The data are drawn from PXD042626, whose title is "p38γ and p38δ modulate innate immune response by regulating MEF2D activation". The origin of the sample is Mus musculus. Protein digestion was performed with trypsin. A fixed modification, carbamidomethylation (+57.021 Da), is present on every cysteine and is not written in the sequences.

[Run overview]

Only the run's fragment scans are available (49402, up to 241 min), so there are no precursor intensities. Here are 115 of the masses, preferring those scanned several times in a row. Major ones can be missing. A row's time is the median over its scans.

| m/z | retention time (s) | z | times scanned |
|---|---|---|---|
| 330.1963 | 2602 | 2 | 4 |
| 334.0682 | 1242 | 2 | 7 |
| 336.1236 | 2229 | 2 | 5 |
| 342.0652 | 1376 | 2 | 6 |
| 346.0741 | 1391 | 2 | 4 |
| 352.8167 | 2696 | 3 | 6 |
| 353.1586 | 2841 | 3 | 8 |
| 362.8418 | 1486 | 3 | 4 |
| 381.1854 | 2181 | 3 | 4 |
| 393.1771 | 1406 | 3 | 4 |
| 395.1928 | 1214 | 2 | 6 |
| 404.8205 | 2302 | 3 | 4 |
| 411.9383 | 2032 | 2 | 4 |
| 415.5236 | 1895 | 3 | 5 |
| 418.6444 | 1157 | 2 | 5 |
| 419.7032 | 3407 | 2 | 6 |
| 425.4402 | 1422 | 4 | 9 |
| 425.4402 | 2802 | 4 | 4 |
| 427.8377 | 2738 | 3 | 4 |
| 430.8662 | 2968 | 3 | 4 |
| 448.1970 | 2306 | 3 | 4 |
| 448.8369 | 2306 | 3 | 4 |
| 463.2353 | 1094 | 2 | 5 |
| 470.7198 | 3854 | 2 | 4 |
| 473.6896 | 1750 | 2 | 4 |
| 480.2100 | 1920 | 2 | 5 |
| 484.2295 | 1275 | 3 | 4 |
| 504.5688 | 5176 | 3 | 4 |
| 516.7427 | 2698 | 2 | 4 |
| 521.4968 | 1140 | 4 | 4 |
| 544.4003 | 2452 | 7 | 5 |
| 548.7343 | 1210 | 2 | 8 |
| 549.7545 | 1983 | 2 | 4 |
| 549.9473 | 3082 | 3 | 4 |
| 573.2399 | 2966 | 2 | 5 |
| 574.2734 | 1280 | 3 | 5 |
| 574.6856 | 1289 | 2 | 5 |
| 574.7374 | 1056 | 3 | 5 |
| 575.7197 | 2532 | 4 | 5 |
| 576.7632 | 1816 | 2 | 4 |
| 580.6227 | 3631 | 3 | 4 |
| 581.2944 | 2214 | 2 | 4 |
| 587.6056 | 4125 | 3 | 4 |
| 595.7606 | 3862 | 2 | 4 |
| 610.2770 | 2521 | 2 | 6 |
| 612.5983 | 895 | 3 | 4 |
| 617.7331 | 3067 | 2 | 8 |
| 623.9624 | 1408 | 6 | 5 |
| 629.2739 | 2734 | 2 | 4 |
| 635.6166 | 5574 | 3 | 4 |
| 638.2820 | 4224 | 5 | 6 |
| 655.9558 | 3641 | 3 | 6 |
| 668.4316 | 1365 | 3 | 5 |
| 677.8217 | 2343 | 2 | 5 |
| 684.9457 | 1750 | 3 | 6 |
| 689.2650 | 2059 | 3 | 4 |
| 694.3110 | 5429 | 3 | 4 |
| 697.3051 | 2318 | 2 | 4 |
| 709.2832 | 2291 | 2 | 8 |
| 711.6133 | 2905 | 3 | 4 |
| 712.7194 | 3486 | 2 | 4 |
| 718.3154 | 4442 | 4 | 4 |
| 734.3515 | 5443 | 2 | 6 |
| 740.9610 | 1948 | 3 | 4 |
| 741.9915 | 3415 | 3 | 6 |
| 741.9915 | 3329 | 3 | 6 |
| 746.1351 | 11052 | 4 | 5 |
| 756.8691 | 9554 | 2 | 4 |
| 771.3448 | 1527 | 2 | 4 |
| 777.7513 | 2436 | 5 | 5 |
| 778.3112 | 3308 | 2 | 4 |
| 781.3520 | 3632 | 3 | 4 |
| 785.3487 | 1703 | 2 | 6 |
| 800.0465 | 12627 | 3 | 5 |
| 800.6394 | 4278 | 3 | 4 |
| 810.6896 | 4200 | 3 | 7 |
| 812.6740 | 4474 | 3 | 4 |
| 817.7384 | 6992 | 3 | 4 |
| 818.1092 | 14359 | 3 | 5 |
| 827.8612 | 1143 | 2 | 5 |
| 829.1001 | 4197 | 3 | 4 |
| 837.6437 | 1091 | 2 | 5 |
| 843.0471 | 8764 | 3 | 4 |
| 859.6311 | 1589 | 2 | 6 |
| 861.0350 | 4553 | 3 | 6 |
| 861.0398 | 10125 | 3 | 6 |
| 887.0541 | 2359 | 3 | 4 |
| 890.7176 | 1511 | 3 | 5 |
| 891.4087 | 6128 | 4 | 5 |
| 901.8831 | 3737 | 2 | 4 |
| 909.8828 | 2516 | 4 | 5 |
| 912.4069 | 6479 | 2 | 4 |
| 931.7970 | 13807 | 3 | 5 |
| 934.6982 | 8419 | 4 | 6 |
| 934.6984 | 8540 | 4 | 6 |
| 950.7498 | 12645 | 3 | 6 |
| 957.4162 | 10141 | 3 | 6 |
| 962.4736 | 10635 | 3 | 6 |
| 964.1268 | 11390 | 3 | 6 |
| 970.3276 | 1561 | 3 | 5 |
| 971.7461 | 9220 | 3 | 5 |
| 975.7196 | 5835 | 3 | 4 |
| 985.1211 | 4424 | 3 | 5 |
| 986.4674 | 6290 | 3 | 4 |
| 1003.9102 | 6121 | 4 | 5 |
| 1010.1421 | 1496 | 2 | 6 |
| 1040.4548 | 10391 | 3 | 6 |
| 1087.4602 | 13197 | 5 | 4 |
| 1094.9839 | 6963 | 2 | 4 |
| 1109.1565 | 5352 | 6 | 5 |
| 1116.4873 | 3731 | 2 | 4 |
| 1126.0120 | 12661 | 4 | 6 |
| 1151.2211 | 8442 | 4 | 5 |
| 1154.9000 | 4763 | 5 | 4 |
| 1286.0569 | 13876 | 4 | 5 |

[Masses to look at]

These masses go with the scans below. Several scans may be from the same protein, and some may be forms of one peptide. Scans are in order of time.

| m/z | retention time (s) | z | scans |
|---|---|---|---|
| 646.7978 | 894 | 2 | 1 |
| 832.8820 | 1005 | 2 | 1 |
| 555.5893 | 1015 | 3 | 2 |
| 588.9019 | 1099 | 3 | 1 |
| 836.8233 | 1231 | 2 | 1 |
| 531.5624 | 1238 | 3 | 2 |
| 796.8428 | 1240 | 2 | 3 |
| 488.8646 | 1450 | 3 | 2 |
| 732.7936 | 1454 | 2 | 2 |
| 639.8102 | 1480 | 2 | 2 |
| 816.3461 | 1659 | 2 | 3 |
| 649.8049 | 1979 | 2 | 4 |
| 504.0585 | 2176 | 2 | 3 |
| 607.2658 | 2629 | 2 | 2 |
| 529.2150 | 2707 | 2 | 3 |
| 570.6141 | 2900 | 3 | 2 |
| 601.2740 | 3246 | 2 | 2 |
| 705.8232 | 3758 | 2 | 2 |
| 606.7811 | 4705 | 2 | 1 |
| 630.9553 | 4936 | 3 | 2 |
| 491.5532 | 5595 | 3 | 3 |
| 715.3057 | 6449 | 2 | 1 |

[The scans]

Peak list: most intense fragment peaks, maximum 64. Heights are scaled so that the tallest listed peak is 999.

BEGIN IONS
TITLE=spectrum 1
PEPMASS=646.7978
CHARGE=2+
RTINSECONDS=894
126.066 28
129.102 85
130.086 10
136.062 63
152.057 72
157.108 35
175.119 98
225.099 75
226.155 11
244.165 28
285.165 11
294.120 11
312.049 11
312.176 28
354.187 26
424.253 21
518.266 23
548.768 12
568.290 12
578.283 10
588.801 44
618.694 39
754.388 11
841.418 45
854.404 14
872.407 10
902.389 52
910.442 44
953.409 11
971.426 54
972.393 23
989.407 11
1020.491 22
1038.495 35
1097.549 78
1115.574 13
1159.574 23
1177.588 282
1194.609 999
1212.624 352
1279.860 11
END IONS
Ions assigned:
157.11	y1-H2O
175.12	y1
285.17	b2
354.19	b3-H3PO4
518.27	y4
578.28	b5-H3PO4
754.39	y6
841.42	y7
910.44	y8-H3PO4
972.39	b8-H2O
1020.49	b9-H3PO4
1038.50	y9-H3PO4
Likeliest peptide: RQS[+79.9663]SHVQSQR
Certainty: 0.90
Source protein: Stomatin (Stom, P54116)

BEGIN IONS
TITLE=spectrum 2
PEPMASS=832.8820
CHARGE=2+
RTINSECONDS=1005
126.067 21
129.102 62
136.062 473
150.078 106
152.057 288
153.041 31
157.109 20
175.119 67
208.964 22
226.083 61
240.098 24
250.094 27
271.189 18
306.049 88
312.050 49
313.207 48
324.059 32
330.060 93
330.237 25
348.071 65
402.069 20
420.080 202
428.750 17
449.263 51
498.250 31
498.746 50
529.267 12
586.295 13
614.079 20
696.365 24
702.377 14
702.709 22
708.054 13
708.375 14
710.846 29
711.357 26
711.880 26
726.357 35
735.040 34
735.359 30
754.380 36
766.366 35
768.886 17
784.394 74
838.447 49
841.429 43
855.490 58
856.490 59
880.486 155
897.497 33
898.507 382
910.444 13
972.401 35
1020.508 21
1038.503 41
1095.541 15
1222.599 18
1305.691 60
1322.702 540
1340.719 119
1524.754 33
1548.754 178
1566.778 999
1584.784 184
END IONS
Ions assigned:
157.11	y1-H2O
175.12	y1
529.27	b4
710.85	y11^2
726.36	b6-H3PO4
841.43	y7
910.44	y8-H3PO4
1038.50	y9-H3PO4
1322.70	y11-H3PO4
Likeliest peptide: [+42.0106]-SDKRQS[+79.9663]SHVQSQR
Certainty: 0.85
Source protein: Stomatin (Stom, P54116)

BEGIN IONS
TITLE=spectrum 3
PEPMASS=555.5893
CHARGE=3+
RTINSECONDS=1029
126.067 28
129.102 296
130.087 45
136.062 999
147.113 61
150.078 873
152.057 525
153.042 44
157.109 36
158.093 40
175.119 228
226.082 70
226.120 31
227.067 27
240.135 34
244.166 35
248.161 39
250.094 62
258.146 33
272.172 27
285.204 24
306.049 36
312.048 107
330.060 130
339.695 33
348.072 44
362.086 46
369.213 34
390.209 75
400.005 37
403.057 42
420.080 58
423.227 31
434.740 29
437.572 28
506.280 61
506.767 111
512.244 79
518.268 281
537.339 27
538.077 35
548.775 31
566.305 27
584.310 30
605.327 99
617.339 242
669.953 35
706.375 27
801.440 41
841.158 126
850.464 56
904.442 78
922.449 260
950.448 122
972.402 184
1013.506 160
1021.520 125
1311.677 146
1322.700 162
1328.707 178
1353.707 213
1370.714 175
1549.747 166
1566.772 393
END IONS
Ions assigned:
157.11	y1-H2O
158.09	y1-NH3
175.12	y1
227.07	b2-H2O
390.21	y3
512.24	b4-NH3
518.27	y4
617.34	y5
950.45	b8-H3PO4
1322.70	y11-H3PO4
Likeliest peptide: [+42.0106]-SDKRQSS[+79.9663]HVQSQR
Certainty: 0.50
Could also be: [+42.0106]-SDKRQS[+79.9663]SHVQSQR (0.20); [+42.0106]-S[+79.9663]DKRQSSHVQSQR (0.15)
Source protein: Stomatin (Stom, P54116)

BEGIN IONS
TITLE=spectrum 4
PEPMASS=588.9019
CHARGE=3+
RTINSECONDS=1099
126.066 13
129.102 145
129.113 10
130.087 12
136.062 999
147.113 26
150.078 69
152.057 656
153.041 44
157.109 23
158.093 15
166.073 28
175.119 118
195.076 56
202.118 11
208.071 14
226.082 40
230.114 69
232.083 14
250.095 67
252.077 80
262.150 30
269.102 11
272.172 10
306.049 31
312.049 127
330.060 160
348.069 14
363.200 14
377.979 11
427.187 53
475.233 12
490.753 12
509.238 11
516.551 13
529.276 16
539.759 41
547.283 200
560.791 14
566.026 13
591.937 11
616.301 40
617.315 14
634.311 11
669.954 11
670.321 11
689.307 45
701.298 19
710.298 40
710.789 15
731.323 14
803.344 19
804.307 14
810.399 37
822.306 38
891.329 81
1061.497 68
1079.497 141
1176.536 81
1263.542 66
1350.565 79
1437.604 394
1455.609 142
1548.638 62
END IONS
Ions assigned:
129.11	R immonium
157.11	y1-H2O
158.09	y1-NH3
175.12	y1
202.12	a2
230.11	b2
262.15	y2
363.20	y3
529.28	y5-H2O
547.28	y5
616.30	y6-H3PO4
1263.54	y11-H3PO4
1350.57	y12-H3PO4
1437.60	y13-H3PO4
Likeliest peptide: TQSSSCERDS[+79.9663]PSTSR
Certainty: 0.75
Could also be: TQSSS[+79.9663]CERDSPSTSR (0.10); TQSS[+79.9663]SCERDSPSTSR (0.10)
Source protein: Peripheral plasma membrane protein CASK (Cask, O70589)

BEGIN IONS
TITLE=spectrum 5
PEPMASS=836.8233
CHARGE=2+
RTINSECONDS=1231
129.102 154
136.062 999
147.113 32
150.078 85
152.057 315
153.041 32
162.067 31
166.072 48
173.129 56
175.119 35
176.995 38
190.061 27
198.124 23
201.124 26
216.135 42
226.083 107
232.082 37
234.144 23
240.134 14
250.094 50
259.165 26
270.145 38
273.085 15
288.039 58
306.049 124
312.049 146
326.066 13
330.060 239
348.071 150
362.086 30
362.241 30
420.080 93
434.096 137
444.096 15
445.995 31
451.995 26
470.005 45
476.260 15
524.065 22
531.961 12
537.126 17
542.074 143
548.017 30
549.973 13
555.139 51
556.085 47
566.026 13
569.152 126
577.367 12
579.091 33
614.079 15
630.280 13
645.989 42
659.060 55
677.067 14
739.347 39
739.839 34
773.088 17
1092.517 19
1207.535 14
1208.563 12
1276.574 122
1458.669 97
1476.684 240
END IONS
Ions assigned:
129.10	y1-H2O
147.11	y1
198.12	b2-H3PO4
216.14	y2-H2O
234.14	y2
362.24	y3
Likeliest peptide: KS[+79.9663]LS[+79.9663]DSESDDSKSK
Certainty: 0.15
Could also be: KSLSDSES[+79.9663]DDS[+79.9663]KSK (0.10); KS[+79.9663]LSDSES[+79.9663]DDSKSK (0.10); KSLS[+79.9663]DSESDDS[+79.9663]KSK (0.10)
Source protein: Chromobox protein homolog 3 (Cbx3, P23198), if the peptide is right

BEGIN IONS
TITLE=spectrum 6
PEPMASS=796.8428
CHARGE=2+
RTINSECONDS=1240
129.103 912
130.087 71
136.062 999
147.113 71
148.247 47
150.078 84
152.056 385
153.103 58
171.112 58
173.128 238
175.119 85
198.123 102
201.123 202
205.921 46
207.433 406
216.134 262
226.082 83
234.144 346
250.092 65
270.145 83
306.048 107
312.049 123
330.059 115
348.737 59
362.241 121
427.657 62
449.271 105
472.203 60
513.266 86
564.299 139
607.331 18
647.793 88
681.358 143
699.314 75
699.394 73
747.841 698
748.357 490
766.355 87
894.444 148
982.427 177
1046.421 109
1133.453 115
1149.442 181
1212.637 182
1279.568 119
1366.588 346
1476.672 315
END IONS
Ions assigned:
129.10	y1-H2O
130.09	y1-NH3
147.11	y1
198.12	b2-H2O
216.13	b2
234.14	y2
362.24	y3
449.27	y4
513.27	b5-H3PO4
564.30	y5
747.84	p-H3PO4^2
766.36	y7
982.43	y9
1046.42	b10-H3PO4
1133.45	b11-H3PO4
1279.57	y12-H3PO4
1366.59	y13-H3PO4
Likeliest peptide: KSLS[+79.9663]DSESDDSKSK
Certainty: 0.70
Could also be: KS[+79.9663]LSDSESDDSKSK (0.25)
Source protein: Chromobox protein homolog 3 (Cbx3, P23198)

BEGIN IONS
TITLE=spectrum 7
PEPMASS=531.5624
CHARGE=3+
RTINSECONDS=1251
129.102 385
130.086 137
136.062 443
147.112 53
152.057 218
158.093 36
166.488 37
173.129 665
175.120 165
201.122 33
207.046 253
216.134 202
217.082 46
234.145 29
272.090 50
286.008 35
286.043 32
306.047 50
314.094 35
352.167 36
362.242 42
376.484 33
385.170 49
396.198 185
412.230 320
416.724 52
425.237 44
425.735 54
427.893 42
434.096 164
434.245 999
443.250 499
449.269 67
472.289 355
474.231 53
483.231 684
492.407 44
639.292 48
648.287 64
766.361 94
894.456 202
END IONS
Ions assigned:
129.10	y1-H2O
130.09	y1-NH3
147.11	y1
216.13	b2
234.15	y2
362.24	y3
449.27	y4
766.36	y7
Likeliest peptide: KSLS[+79.9663]DSESDDSKSK
Certainty: 0.35
Could also be: KS[+79.9663]LSDSESDDSKSK (0.30); KSLSDS[+79.9663]ESDDSKSK (0.20)
Source protein: Chromobox protein homolog 3 (Cbx3, P23198)

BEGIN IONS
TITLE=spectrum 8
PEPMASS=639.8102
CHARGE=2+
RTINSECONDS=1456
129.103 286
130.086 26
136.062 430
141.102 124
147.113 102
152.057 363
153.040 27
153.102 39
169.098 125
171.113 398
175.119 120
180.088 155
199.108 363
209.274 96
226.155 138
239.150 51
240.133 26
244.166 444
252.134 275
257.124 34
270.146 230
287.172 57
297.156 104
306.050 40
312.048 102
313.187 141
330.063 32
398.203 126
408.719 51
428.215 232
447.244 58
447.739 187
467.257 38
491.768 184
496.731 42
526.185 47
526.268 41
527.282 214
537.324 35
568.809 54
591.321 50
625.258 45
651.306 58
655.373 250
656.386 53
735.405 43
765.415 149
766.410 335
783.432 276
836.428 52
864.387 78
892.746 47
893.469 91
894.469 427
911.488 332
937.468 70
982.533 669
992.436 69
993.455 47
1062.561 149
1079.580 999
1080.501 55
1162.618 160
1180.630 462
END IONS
Ions assigned:
129.10	y1-H2O
130.09	y1-NH3
141.10	int PA-CO
147.11	y1
169.10	int PA
171.11	a2
199.11	b2
226.16	y2-H2O
244.17	y2
252.13	b3-H2O
257.12	int QQ
270.15	b3
297.16	int PAQ
313.19	y3-H3PO4
398.20	b4
428.22	y4-H3PO4
491.77	y9-H3PO4^2
496.73	y8-NH3^2
526.19	y4
526.27	b5
527.28	y5-H3PO4
625.26	y5
655.37	y6-H3PO4
735.41	b7-H2O
783.43	y7-H3PO4
864.39	y7-NH3
911.49	y8-H3PO4
937.47	b9-H3PO4
982.53	y9-H3PO4
992.44	y8-NH3
1079.58	y10-H3PO4
1080.50	y9
Likeliest peptide: TPAQQKVDS[+79.9663]PK
Certainty: 0.99
Source protein: Serine/threonine-protein kinase VRK2 (Vrk2, Q8BN21)

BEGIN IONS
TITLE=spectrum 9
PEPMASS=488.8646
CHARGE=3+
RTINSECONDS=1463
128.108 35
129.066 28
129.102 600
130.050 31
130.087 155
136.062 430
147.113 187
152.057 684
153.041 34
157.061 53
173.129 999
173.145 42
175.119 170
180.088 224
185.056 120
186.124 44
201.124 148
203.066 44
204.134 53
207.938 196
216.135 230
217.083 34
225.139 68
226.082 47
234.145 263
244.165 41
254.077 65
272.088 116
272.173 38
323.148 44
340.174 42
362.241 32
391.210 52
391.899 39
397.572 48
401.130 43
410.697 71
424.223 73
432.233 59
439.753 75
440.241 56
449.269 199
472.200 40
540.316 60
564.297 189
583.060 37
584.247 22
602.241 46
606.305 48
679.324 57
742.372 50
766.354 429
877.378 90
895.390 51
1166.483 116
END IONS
Ions assigned:
129.10	y1-H2O
130.09	y1-NH3
147.11	y1
173.13	a2
185.06	int DS-H2O
201.12	b2
203.07	int DS
216.14	y2-H2O
217.08	int SE
225.14	y4^2
234.15	y2
362.24	y3
449.27	y4
472.20	b5-H3PO4
564.30	y5
679.32	y6
766.35	y7
877.38	y8-H2O
895.39	y8
1166.48	y11-H3PO4
Likeliest peptide: SLS[+79.9663]DSESDDSKSK
Certainty: 0.90
Could also be: SLSDS[+79.9663]ESDDSKSK (0.05)
Source protein: Chromobox protein homolog 3 (Cbx3, P23198)

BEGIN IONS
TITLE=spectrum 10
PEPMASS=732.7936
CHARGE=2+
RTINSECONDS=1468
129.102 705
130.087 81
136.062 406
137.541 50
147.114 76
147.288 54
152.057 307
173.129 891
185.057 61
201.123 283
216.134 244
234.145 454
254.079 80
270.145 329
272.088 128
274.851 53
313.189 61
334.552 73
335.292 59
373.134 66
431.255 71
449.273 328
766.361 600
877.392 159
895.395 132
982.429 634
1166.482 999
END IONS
Same neutral mass as scan 9, at another charge and at about the same time. Recurring here: that scan's b2, y1, y2, y4, y7 and y8.
Ions assigned:
129.10	y1-H2O
130.09	y1-NH3
147.11	y1
173.13	a2
201.12	b2
216.13	y2-H2O
234.15	y2
270.15	b3-H3PO4
431.26	y4-H2O
449.27	y4
766.36	y7
877.39	y8-H2O
895.40	y8
982.43	y9
1166.48	y11-H3PO4
Likeliest peptide: SLS[+79.9663]DSESDDSKSK
Certainty: 0.98
Source protein: Chromobox protein homolog 3 (Cbx3, P23198)

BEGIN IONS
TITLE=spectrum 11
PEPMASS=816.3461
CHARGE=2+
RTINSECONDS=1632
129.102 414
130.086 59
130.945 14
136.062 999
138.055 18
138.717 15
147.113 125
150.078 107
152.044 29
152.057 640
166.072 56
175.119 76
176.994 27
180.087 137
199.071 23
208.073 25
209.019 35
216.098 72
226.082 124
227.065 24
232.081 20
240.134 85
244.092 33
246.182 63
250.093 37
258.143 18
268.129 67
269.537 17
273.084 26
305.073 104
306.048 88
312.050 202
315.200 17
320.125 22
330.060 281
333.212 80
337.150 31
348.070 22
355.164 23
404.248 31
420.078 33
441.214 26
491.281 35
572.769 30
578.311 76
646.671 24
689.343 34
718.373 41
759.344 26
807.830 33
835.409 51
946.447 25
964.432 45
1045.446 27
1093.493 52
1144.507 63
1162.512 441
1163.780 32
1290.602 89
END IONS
Ions assigned:
129.10	y1-H2O
130.09	y1-NH3
147.11	y1
216.10	a2
226.08	b2-H2O
227.07	b2-NH3
240.13	int ASV-H2O
244.09	b2
246.18	y2
258.14	int ASV
315.20	y3-H2O
333.21	y3
355.16	b3-NH3
404.25	y4
441.21	b4-H3PO4
491.28	y5
578.31	y6
689.34	y7-NH3
807.83	p-NH3^2
835.41	y8
946.45	y9-H2O
1093.49	y10
1162.51	y11-H3PO4
1290.60	y12-H3PO4
Likeliest peptide: NEKS[+79.9663]EEEQSSASVK
Certainty: 0.99
Source protein: Heterogeneous nuclear ribonucleoproteins C1/C2 (Hnrnpc, Q9Z204)

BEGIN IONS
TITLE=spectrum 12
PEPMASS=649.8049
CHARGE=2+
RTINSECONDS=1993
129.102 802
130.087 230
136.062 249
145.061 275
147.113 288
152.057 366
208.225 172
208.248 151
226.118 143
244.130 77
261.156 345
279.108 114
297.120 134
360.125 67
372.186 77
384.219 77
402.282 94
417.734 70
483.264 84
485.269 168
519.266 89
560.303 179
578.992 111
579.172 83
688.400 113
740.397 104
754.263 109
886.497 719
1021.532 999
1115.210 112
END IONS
Ions assigned:
129.10	y1-H2O
130.09	y1-NH3
145.06	b2
147.11	y1
244.13	y2-NH3
261.16	y2
372.19	y3-H2O
485.27	y4-H2O
560.30	y5
688.40	y6
886.50	y8
Likeliest peptide: GSST[+79.9663]PTKGIENK
Certainty: 0.90
Could also be: GSS[+79.9663]TPTKGIENK (0.05)
Source protein: C-Jun-amino-terminal kinase-interacting protein 4 (Spag9, Q58A65)

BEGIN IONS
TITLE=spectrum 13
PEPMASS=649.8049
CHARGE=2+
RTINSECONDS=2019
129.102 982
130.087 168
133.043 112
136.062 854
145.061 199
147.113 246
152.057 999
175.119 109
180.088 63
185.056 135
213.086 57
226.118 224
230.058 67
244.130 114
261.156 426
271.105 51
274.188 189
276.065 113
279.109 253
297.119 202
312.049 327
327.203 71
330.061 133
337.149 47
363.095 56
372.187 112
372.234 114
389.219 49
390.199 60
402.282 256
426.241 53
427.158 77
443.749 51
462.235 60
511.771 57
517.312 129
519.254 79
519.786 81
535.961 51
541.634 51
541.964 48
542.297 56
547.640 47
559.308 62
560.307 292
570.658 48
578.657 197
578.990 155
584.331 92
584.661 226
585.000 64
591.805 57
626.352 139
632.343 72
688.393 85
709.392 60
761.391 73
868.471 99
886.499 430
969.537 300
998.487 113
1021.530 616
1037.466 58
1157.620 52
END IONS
Same precursor as scan 12 and at about the same time. Recurring here: scan 12's b2, y1, y2, y5, y6 and y8.
Ions assigned:
129.10	y1-H2O
130.09	y1-NH3
145.06	b2
147.11	y1
244.13	y2-NH3
261.16	y2
327.20	int PTK
372.19	y3-H2O
390.20	y3
443.75	y8^2
542.30	y5-H2O
560.31	y5
626.35	int PTKGIE
688.39	y6
886.50	y8
969.54	y9-H3PO4
Likeliest peptide: GSST[+79.9663]PTKGIENK
Certainty: 0.90
Could also be: GSS[+79.9663]TPTKGIENK (0.05)
Source protein: C-Jun-amino-terminal kinase-interacting protein 4 (Spag9, Q58A65)

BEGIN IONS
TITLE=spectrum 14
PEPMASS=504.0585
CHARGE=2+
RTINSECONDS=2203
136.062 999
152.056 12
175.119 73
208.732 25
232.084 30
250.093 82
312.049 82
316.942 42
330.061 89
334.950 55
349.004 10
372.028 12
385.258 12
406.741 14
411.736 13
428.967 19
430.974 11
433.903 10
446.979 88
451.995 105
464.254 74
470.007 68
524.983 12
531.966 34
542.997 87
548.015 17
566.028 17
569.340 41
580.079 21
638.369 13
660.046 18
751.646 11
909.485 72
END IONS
Ions assigned: -
Likeliest peptide: unassigned

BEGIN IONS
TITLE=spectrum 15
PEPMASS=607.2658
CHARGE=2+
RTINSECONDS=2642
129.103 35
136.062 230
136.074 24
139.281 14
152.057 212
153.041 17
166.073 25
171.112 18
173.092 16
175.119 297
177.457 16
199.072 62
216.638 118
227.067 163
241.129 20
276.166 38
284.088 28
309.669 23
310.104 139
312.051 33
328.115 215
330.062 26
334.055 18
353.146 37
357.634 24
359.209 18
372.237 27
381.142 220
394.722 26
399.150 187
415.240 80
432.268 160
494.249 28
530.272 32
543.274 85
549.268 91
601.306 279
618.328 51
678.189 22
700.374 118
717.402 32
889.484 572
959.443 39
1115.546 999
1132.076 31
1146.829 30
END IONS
Ions assigned:
171.11	int AV
173.09	int TA
175.12	y1
227.07	b2-H3PO4
309.67	y5^2
328.12	b3-H3PO4
394.72	y7^2
399.15	b4-H3PO4
415.24	y3-NH3
432.27	y3
494.25	y9-NH3^2
530.27	y4-NH3
601.31	y5-NH3
618.33	y5
700.37	y6-NH3
717.40	y6
889.48	y8
Likeliest peptide: [+42.0106]-S[+79.9663]DTAVADTRR
Certainty: 0.98
Source protein: Sorting nexin-12 (Snx12, O70493)

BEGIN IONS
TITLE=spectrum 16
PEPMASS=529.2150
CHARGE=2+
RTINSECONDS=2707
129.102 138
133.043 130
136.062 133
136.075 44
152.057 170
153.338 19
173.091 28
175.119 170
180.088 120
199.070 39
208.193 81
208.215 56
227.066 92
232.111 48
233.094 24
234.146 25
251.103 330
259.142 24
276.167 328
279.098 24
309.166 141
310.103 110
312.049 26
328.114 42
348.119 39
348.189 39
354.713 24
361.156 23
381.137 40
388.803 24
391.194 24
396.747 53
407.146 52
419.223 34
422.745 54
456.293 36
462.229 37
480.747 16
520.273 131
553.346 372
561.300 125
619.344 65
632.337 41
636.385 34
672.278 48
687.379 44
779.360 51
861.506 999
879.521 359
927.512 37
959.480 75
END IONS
Compared with scan 15, this peptide measures about 156.10 Da lighter. Recurring here: that scan's y1. Shifted by that mass: that scan's y3 to 276.17 (y2 here), y5 to 462.23 (y4 here), y6 to 561.30 (y5 here).
Ions assigned:
175.12	y1
227.07	b2-H3PO4
259.14	y2-NH3
276.17	y2
328.11	b3-H3PO4
391.19	y3
462.23	y4
561.30	y5
632.34	y6
Likeliest peptide: [+42.0106]-S[+79.9663]DTAVADTR
Certainty: 0.50
Could also be: [+42.0106]-SDT[+79.9663]AVADTR (0.50)
Source protein: Sorting nexin-12 (Snx12, O70493)
Looks chimeric with: DYCVTANSK, 2+, precursor 529.24. Ions: y2 234.15, b2 279.10, y3 348.19, y4 419.22, y5 520.27, y6 619.34

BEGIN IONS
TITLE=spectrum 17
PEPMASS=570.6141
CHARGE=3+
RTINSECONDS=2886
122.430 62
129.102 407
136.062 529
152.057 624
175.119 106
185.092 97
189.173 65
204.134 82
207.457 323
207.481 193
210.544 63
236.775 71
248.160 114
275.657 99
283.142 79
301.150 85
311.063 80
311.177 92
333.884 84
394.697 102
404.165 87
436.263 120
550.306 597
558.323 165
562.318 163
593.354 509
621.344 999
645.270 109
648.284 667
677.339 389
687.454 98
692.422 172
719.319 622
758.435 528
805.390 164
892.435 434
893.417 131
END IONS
Ions assigned:
129.10	y1-H2O
248.16	y2
275.66	b5-H3PO4^2
301.15	int DGK
311.18	b6-H3PO4^2
394.70	y7-NH3^2
436.26	b4-H3PO4
550.31	b5-H3PO4
562.32	y5
621.34	b6-H3PO4
648.28	b5
677.34	y6
719.32	b6
805.39	y7
892.44	y8
Likeliest peptide: S[+79.9663]RPLNAVSQDGKETK
Certainty: 0.99
Source protein: Y-box-binding protein 3 (Ybx3, Q9JKB3)

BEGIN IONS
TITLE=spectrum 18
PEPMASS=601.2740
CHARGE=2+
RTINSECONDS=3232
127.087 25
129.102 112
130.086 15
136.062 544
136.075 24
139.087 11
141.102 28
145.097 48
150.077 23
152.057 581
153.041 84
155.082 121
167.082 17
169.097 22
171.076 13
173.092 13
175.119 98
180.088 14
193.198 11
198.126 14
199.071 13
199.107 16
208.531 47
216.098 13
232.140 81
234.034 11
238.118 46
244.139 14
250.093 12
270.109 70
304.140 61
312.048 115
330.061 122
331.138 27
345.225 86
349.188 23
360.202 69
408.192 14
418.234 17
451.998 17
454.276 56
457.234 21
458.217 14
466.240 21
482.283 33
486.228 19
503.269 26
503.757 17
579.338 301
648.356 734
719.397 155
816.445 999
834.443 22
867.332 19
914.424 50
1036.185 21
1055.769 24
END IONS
Ions assigned:
141.10	int PA-CO
145.10	a2
155.08	b2-H2O
169.10	int PA
173.09	b2
175.12	y1
232.14	y2
270.11	b3-H2O
345.23	y3
360.20	y7-H3PO4^2
466.24	y9-H3PO4^2
482.28	y4
579.34	y5
648.36	y6-H3PO4
719.40	y7-H3PO4
816.45	y8-H3PO4
914.42	y8
Likeliest peptide: ATDPAS[+79.9663]PHIGR
Certainty: 0.99
Source protein: Supervillin (Svil, Q8K4L3)

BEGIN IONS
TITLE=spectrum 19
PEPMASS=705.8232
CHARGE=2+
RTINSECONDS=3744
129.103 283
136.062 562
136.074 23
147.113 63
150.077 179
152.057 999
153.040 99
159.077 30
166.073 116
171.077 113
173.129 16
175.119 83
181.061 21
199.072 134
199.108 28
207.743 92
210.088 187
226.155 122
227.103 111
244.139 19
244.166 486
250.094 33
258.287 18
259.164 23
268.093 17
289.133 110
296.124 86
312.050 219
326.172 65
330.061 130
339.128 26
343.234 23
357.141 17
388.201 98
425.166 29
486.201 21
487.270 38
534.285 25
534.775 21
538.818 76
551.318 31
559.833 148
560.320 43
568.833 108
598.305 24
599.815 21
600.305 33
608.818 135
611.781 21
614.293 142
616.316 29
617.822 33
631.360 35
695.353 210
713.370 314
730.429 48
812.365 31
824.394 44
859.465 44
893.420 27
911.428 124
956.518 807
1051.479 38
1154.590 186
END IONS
Ions assigned:
129.10	y1-H2O
147.11	y1
159.08	b2
226.16	y2-H2O
244.17	y2
326.17	int PEV
343.23	y3
357.14	b4-H3PO4
388.20	int VCK
486.20	int PEVC
487.27	int VCKV
534.29	y9-H2O^2
534.78	y9-NH3^2
614.29	int PEVCK
631.36	y5
713.37	int PEVCKV
730.43	y6
859.47	y7
956.52	y8
1154.59	y10-H3PO4
Likeliest peptide: ASS[+79.9663]EPEVCKVPK
Certainty: 0.80
Could also be: AS[+79.9663]SEPEVCKVPK (0.20)
Source protein: PML-RARA-regulated adapter molecule 1 (Pram1, Q6BCL1)

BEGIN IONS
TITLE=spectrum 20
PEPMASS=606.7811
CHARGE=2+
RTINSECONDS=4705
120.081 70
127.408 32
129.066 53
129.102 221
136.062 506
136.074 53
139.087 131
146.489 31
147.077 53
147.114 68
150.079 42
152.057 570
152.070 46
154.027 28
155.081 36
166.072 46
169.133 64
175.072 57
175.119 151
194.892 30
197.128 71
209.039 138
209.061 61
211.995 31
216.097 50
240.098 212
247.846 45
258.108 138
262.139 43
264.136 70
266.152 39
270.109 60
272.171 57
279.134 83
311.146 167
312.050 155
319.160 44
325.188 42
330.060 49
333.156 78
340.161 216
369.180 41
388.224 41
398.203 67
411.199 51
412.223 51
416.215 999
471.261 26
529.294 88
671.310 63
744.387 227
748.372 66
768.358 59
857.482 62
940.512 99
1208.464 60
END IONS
Ions assigned:
129.10	y1-H2O
147.08	a2
147.11	y1
175.07	b2
258.11	b3-H3PO4
262.14	y2
270.11	int PGD
319.16	y3
398.20	y4-H2O
416.22	y4
529.29	y5
744.39	y7
857.48	y8
940.51	y9-H3PO4
Likeliest peptide: SST[+79.9663]LSQLPGDK
Certainty: 0.95
Source protein: C-Jun-amino-terminal kinase-interacting protein 4 (Spag9, Q58A65)

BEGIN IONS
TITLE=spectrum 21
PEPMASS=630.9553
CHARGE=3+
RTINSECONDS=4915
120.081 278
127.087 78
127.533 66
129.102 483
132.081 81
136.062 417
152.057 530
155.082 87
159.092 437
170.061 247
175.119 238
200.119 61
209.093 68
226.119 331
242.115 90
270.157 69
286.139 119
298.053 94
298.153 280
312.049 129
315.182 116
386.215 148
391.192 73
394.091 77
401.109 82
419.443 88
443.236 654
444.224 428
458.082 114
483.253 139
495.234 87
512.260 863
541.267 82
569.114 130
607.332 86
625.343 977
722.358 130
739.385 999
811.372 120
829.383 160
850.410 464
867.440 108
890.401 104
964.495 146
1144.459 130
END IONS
Ions assigned:
127.09	int PG-CO
155.08	int PG
159.09	W immonium
175.12	y1
226.12	int PQ
242.12	int PGS
298.15	b2-NH3
315.18	b2
386.22	y4
443.24	y5
444.22	b3
512.26	y6-H3PO4
625.34	y7-H3PO4
739.39	y8-H3PO4
811.37	b8-H2O
829.38	b8
867.44	y9-H3PO4
964.50	y10-H3PO4
Likeliest peptide: WKEPGSSGPQNLS[+79.9663]GPGGR
Certainty: 0.99
Source protein: Nonsense-mediated mRNA decay factor SMG9 (Smg9, Q9DB90)

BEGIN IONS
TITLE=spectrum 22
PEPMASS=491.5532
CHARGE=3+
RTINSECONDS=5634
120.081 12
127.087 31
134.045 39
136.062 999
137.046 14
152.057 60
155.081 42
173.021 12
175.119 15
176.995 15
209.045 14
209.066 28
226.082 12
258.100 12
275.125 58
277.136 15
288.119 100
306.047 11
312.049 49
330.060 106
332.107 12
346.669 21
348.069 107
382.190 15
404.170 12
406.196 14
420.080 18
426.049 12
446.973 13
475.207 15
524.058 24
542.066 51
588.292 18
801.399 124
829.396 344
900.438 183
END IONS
Ions assigned: -
Likeliest peptide: no reliable match

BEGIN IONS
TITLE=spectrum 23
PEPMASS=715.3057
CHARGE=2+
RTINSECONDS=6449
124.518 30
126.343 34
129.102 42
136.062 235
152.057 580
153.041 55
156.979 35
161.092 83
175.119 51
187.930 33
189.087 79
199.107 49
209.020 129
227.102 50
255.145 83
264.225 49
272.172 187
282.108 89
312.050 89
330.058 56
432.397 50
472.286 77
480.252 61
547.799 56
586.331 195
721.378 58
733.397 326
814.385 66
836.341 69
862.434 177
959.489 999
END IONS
Ions assigned:
161.09	a2
175.12	y1
189.09	b2
199.11	int PE-CO
227.10	int PE
255.15	y2-NH3
272.17	y2
472.29	y4
480.25	y8^2
586.33	y5
733.40	y6
862.43	y7
959.49	y8
Likeliest peptide: TSS[+79.9663]DPEFNSLPR
Certainty: 0.85
Could also be: TS[+79.9663]SDPEFNSLPR (0.10); T[+79.9663]SSDPEFNSLPR (0.05)
Source protein: PML-RARA-regulated adapter molecule 1 (Pram1, Q6BCL1)

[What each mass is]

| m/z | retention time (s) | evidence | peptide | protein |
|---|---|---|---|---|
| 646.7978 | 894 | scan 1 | RQS[+79.9663]SHVQSQR | Stom |
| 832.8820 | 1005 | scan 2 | [+42.0106]-SDKRQS[+79.9663]SHVQSQR | Stom |
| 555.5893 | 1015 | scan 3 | [+42.0106]-SDKRQSS[+79.9663]HVQSQR (site uncertain) | Stom |
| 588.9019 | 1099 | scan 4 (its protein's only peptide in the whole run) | TQSSSCERDS[+79.9663]PSTSR (site uncertain) | Cask (rests on one peptide) |
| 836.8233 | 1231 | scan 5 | KS[+79.9663]LS[+79.9663]DSESDDSKSK (only a guess) | Cbx3, if the peptide is right |
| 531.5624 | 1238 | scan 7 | KSLS[+79.9663]DSESDDSKSK (site uncertain) | Cbx3 |
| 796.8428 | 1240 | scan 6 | KSLS[+79.9663]DSESDDSKSK (site uncertain) | Cbx3 |
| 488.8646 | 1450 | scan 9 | SLS[+79.9663]DSESDDSKSK (site uncertain) | Cbx3 |
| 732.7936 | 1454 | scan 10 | SLS[+79.9663]DSESDDSKSK | Cbx3 |
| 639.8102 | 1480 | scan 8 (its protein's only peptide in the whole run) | TPAQQKVDS[+79.9663]PK | Vrk2 (rests on one peptide) |
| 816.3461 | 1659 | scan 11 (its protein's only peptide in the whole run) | NEKS[+79.9663]EEEQSSASVK | Hnrnpc (rests on one peptide) |
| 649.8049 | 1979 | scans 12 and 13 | GSST[+79.9663]PTKGIENK (site uncertain) | Spag9 |
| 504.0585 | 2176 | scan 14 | unknown | - |
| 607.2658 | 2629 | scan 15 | [+42.0106]-S[+79.9663]DTAVADTRR | Snx12 |
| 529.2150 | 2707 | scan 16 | [+42.0106]-S[+79.9663]DTAVADTR (site uncertain) | Snx12 |
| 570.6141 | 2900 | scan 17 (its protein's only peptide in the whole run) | S[+79.9663]RPLNAVSQDGKETK | Ybx3 (rests on one peptide) |
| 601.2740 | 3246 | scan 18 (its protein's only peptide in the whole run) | ATDPAS[+79.9663]PHIGR | Svil (rests on one peptide) |
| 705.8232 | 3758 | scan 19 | ASS[+79.9663]EPEVCKVPK (site uncertain) | Pram1 |
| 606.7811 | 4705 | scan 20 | SST[+79.9663]LSQLPGDK | Spag9 |
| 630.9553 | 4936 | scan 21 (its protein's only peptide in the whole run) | WKEPGSSGPQNLS[+79.9663]GPGGR | Smg9 (rests on one peptide) |
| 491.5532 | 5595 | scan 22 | unknown | - |
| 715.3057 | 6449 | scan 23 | TSS[+79.9663]DPEFNSLPR (site uncertain) | Pram1 |

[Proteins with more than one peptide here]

- Scans 1, 2 and 3: 2 peptides of Stomatin (Stom, P54116). These scans cover residues 2-14 of its 284 residues.
- Scans 6, 7, 9 and 10: 2 peptides of Chromobox protein homolog 3 (Cbx3, P23198). These scans cover residues 92-105 of its 183 residues. Scan 5 may belong here too.
- Scans 12, 13 and 20: 2 peptides of C-Jun-amino-terminal kinase-interacting protein 4 (Spag9, Q58A65). These scans cover residues 362-373 and 593-603 of its 1321 residues.
- Scans 15 and 16: 2 peptides of Sorting nexin-12 (Snx12, O70493). These scans cover residues 2-11 of its 165 residues.
- Scans 19 and 23: 2 peptides of PML-RARA-regulated adapter molecule 1 (Pram1, Q6BCL1). These scans cover residues 330-341 and 366-377 of its 675 residues.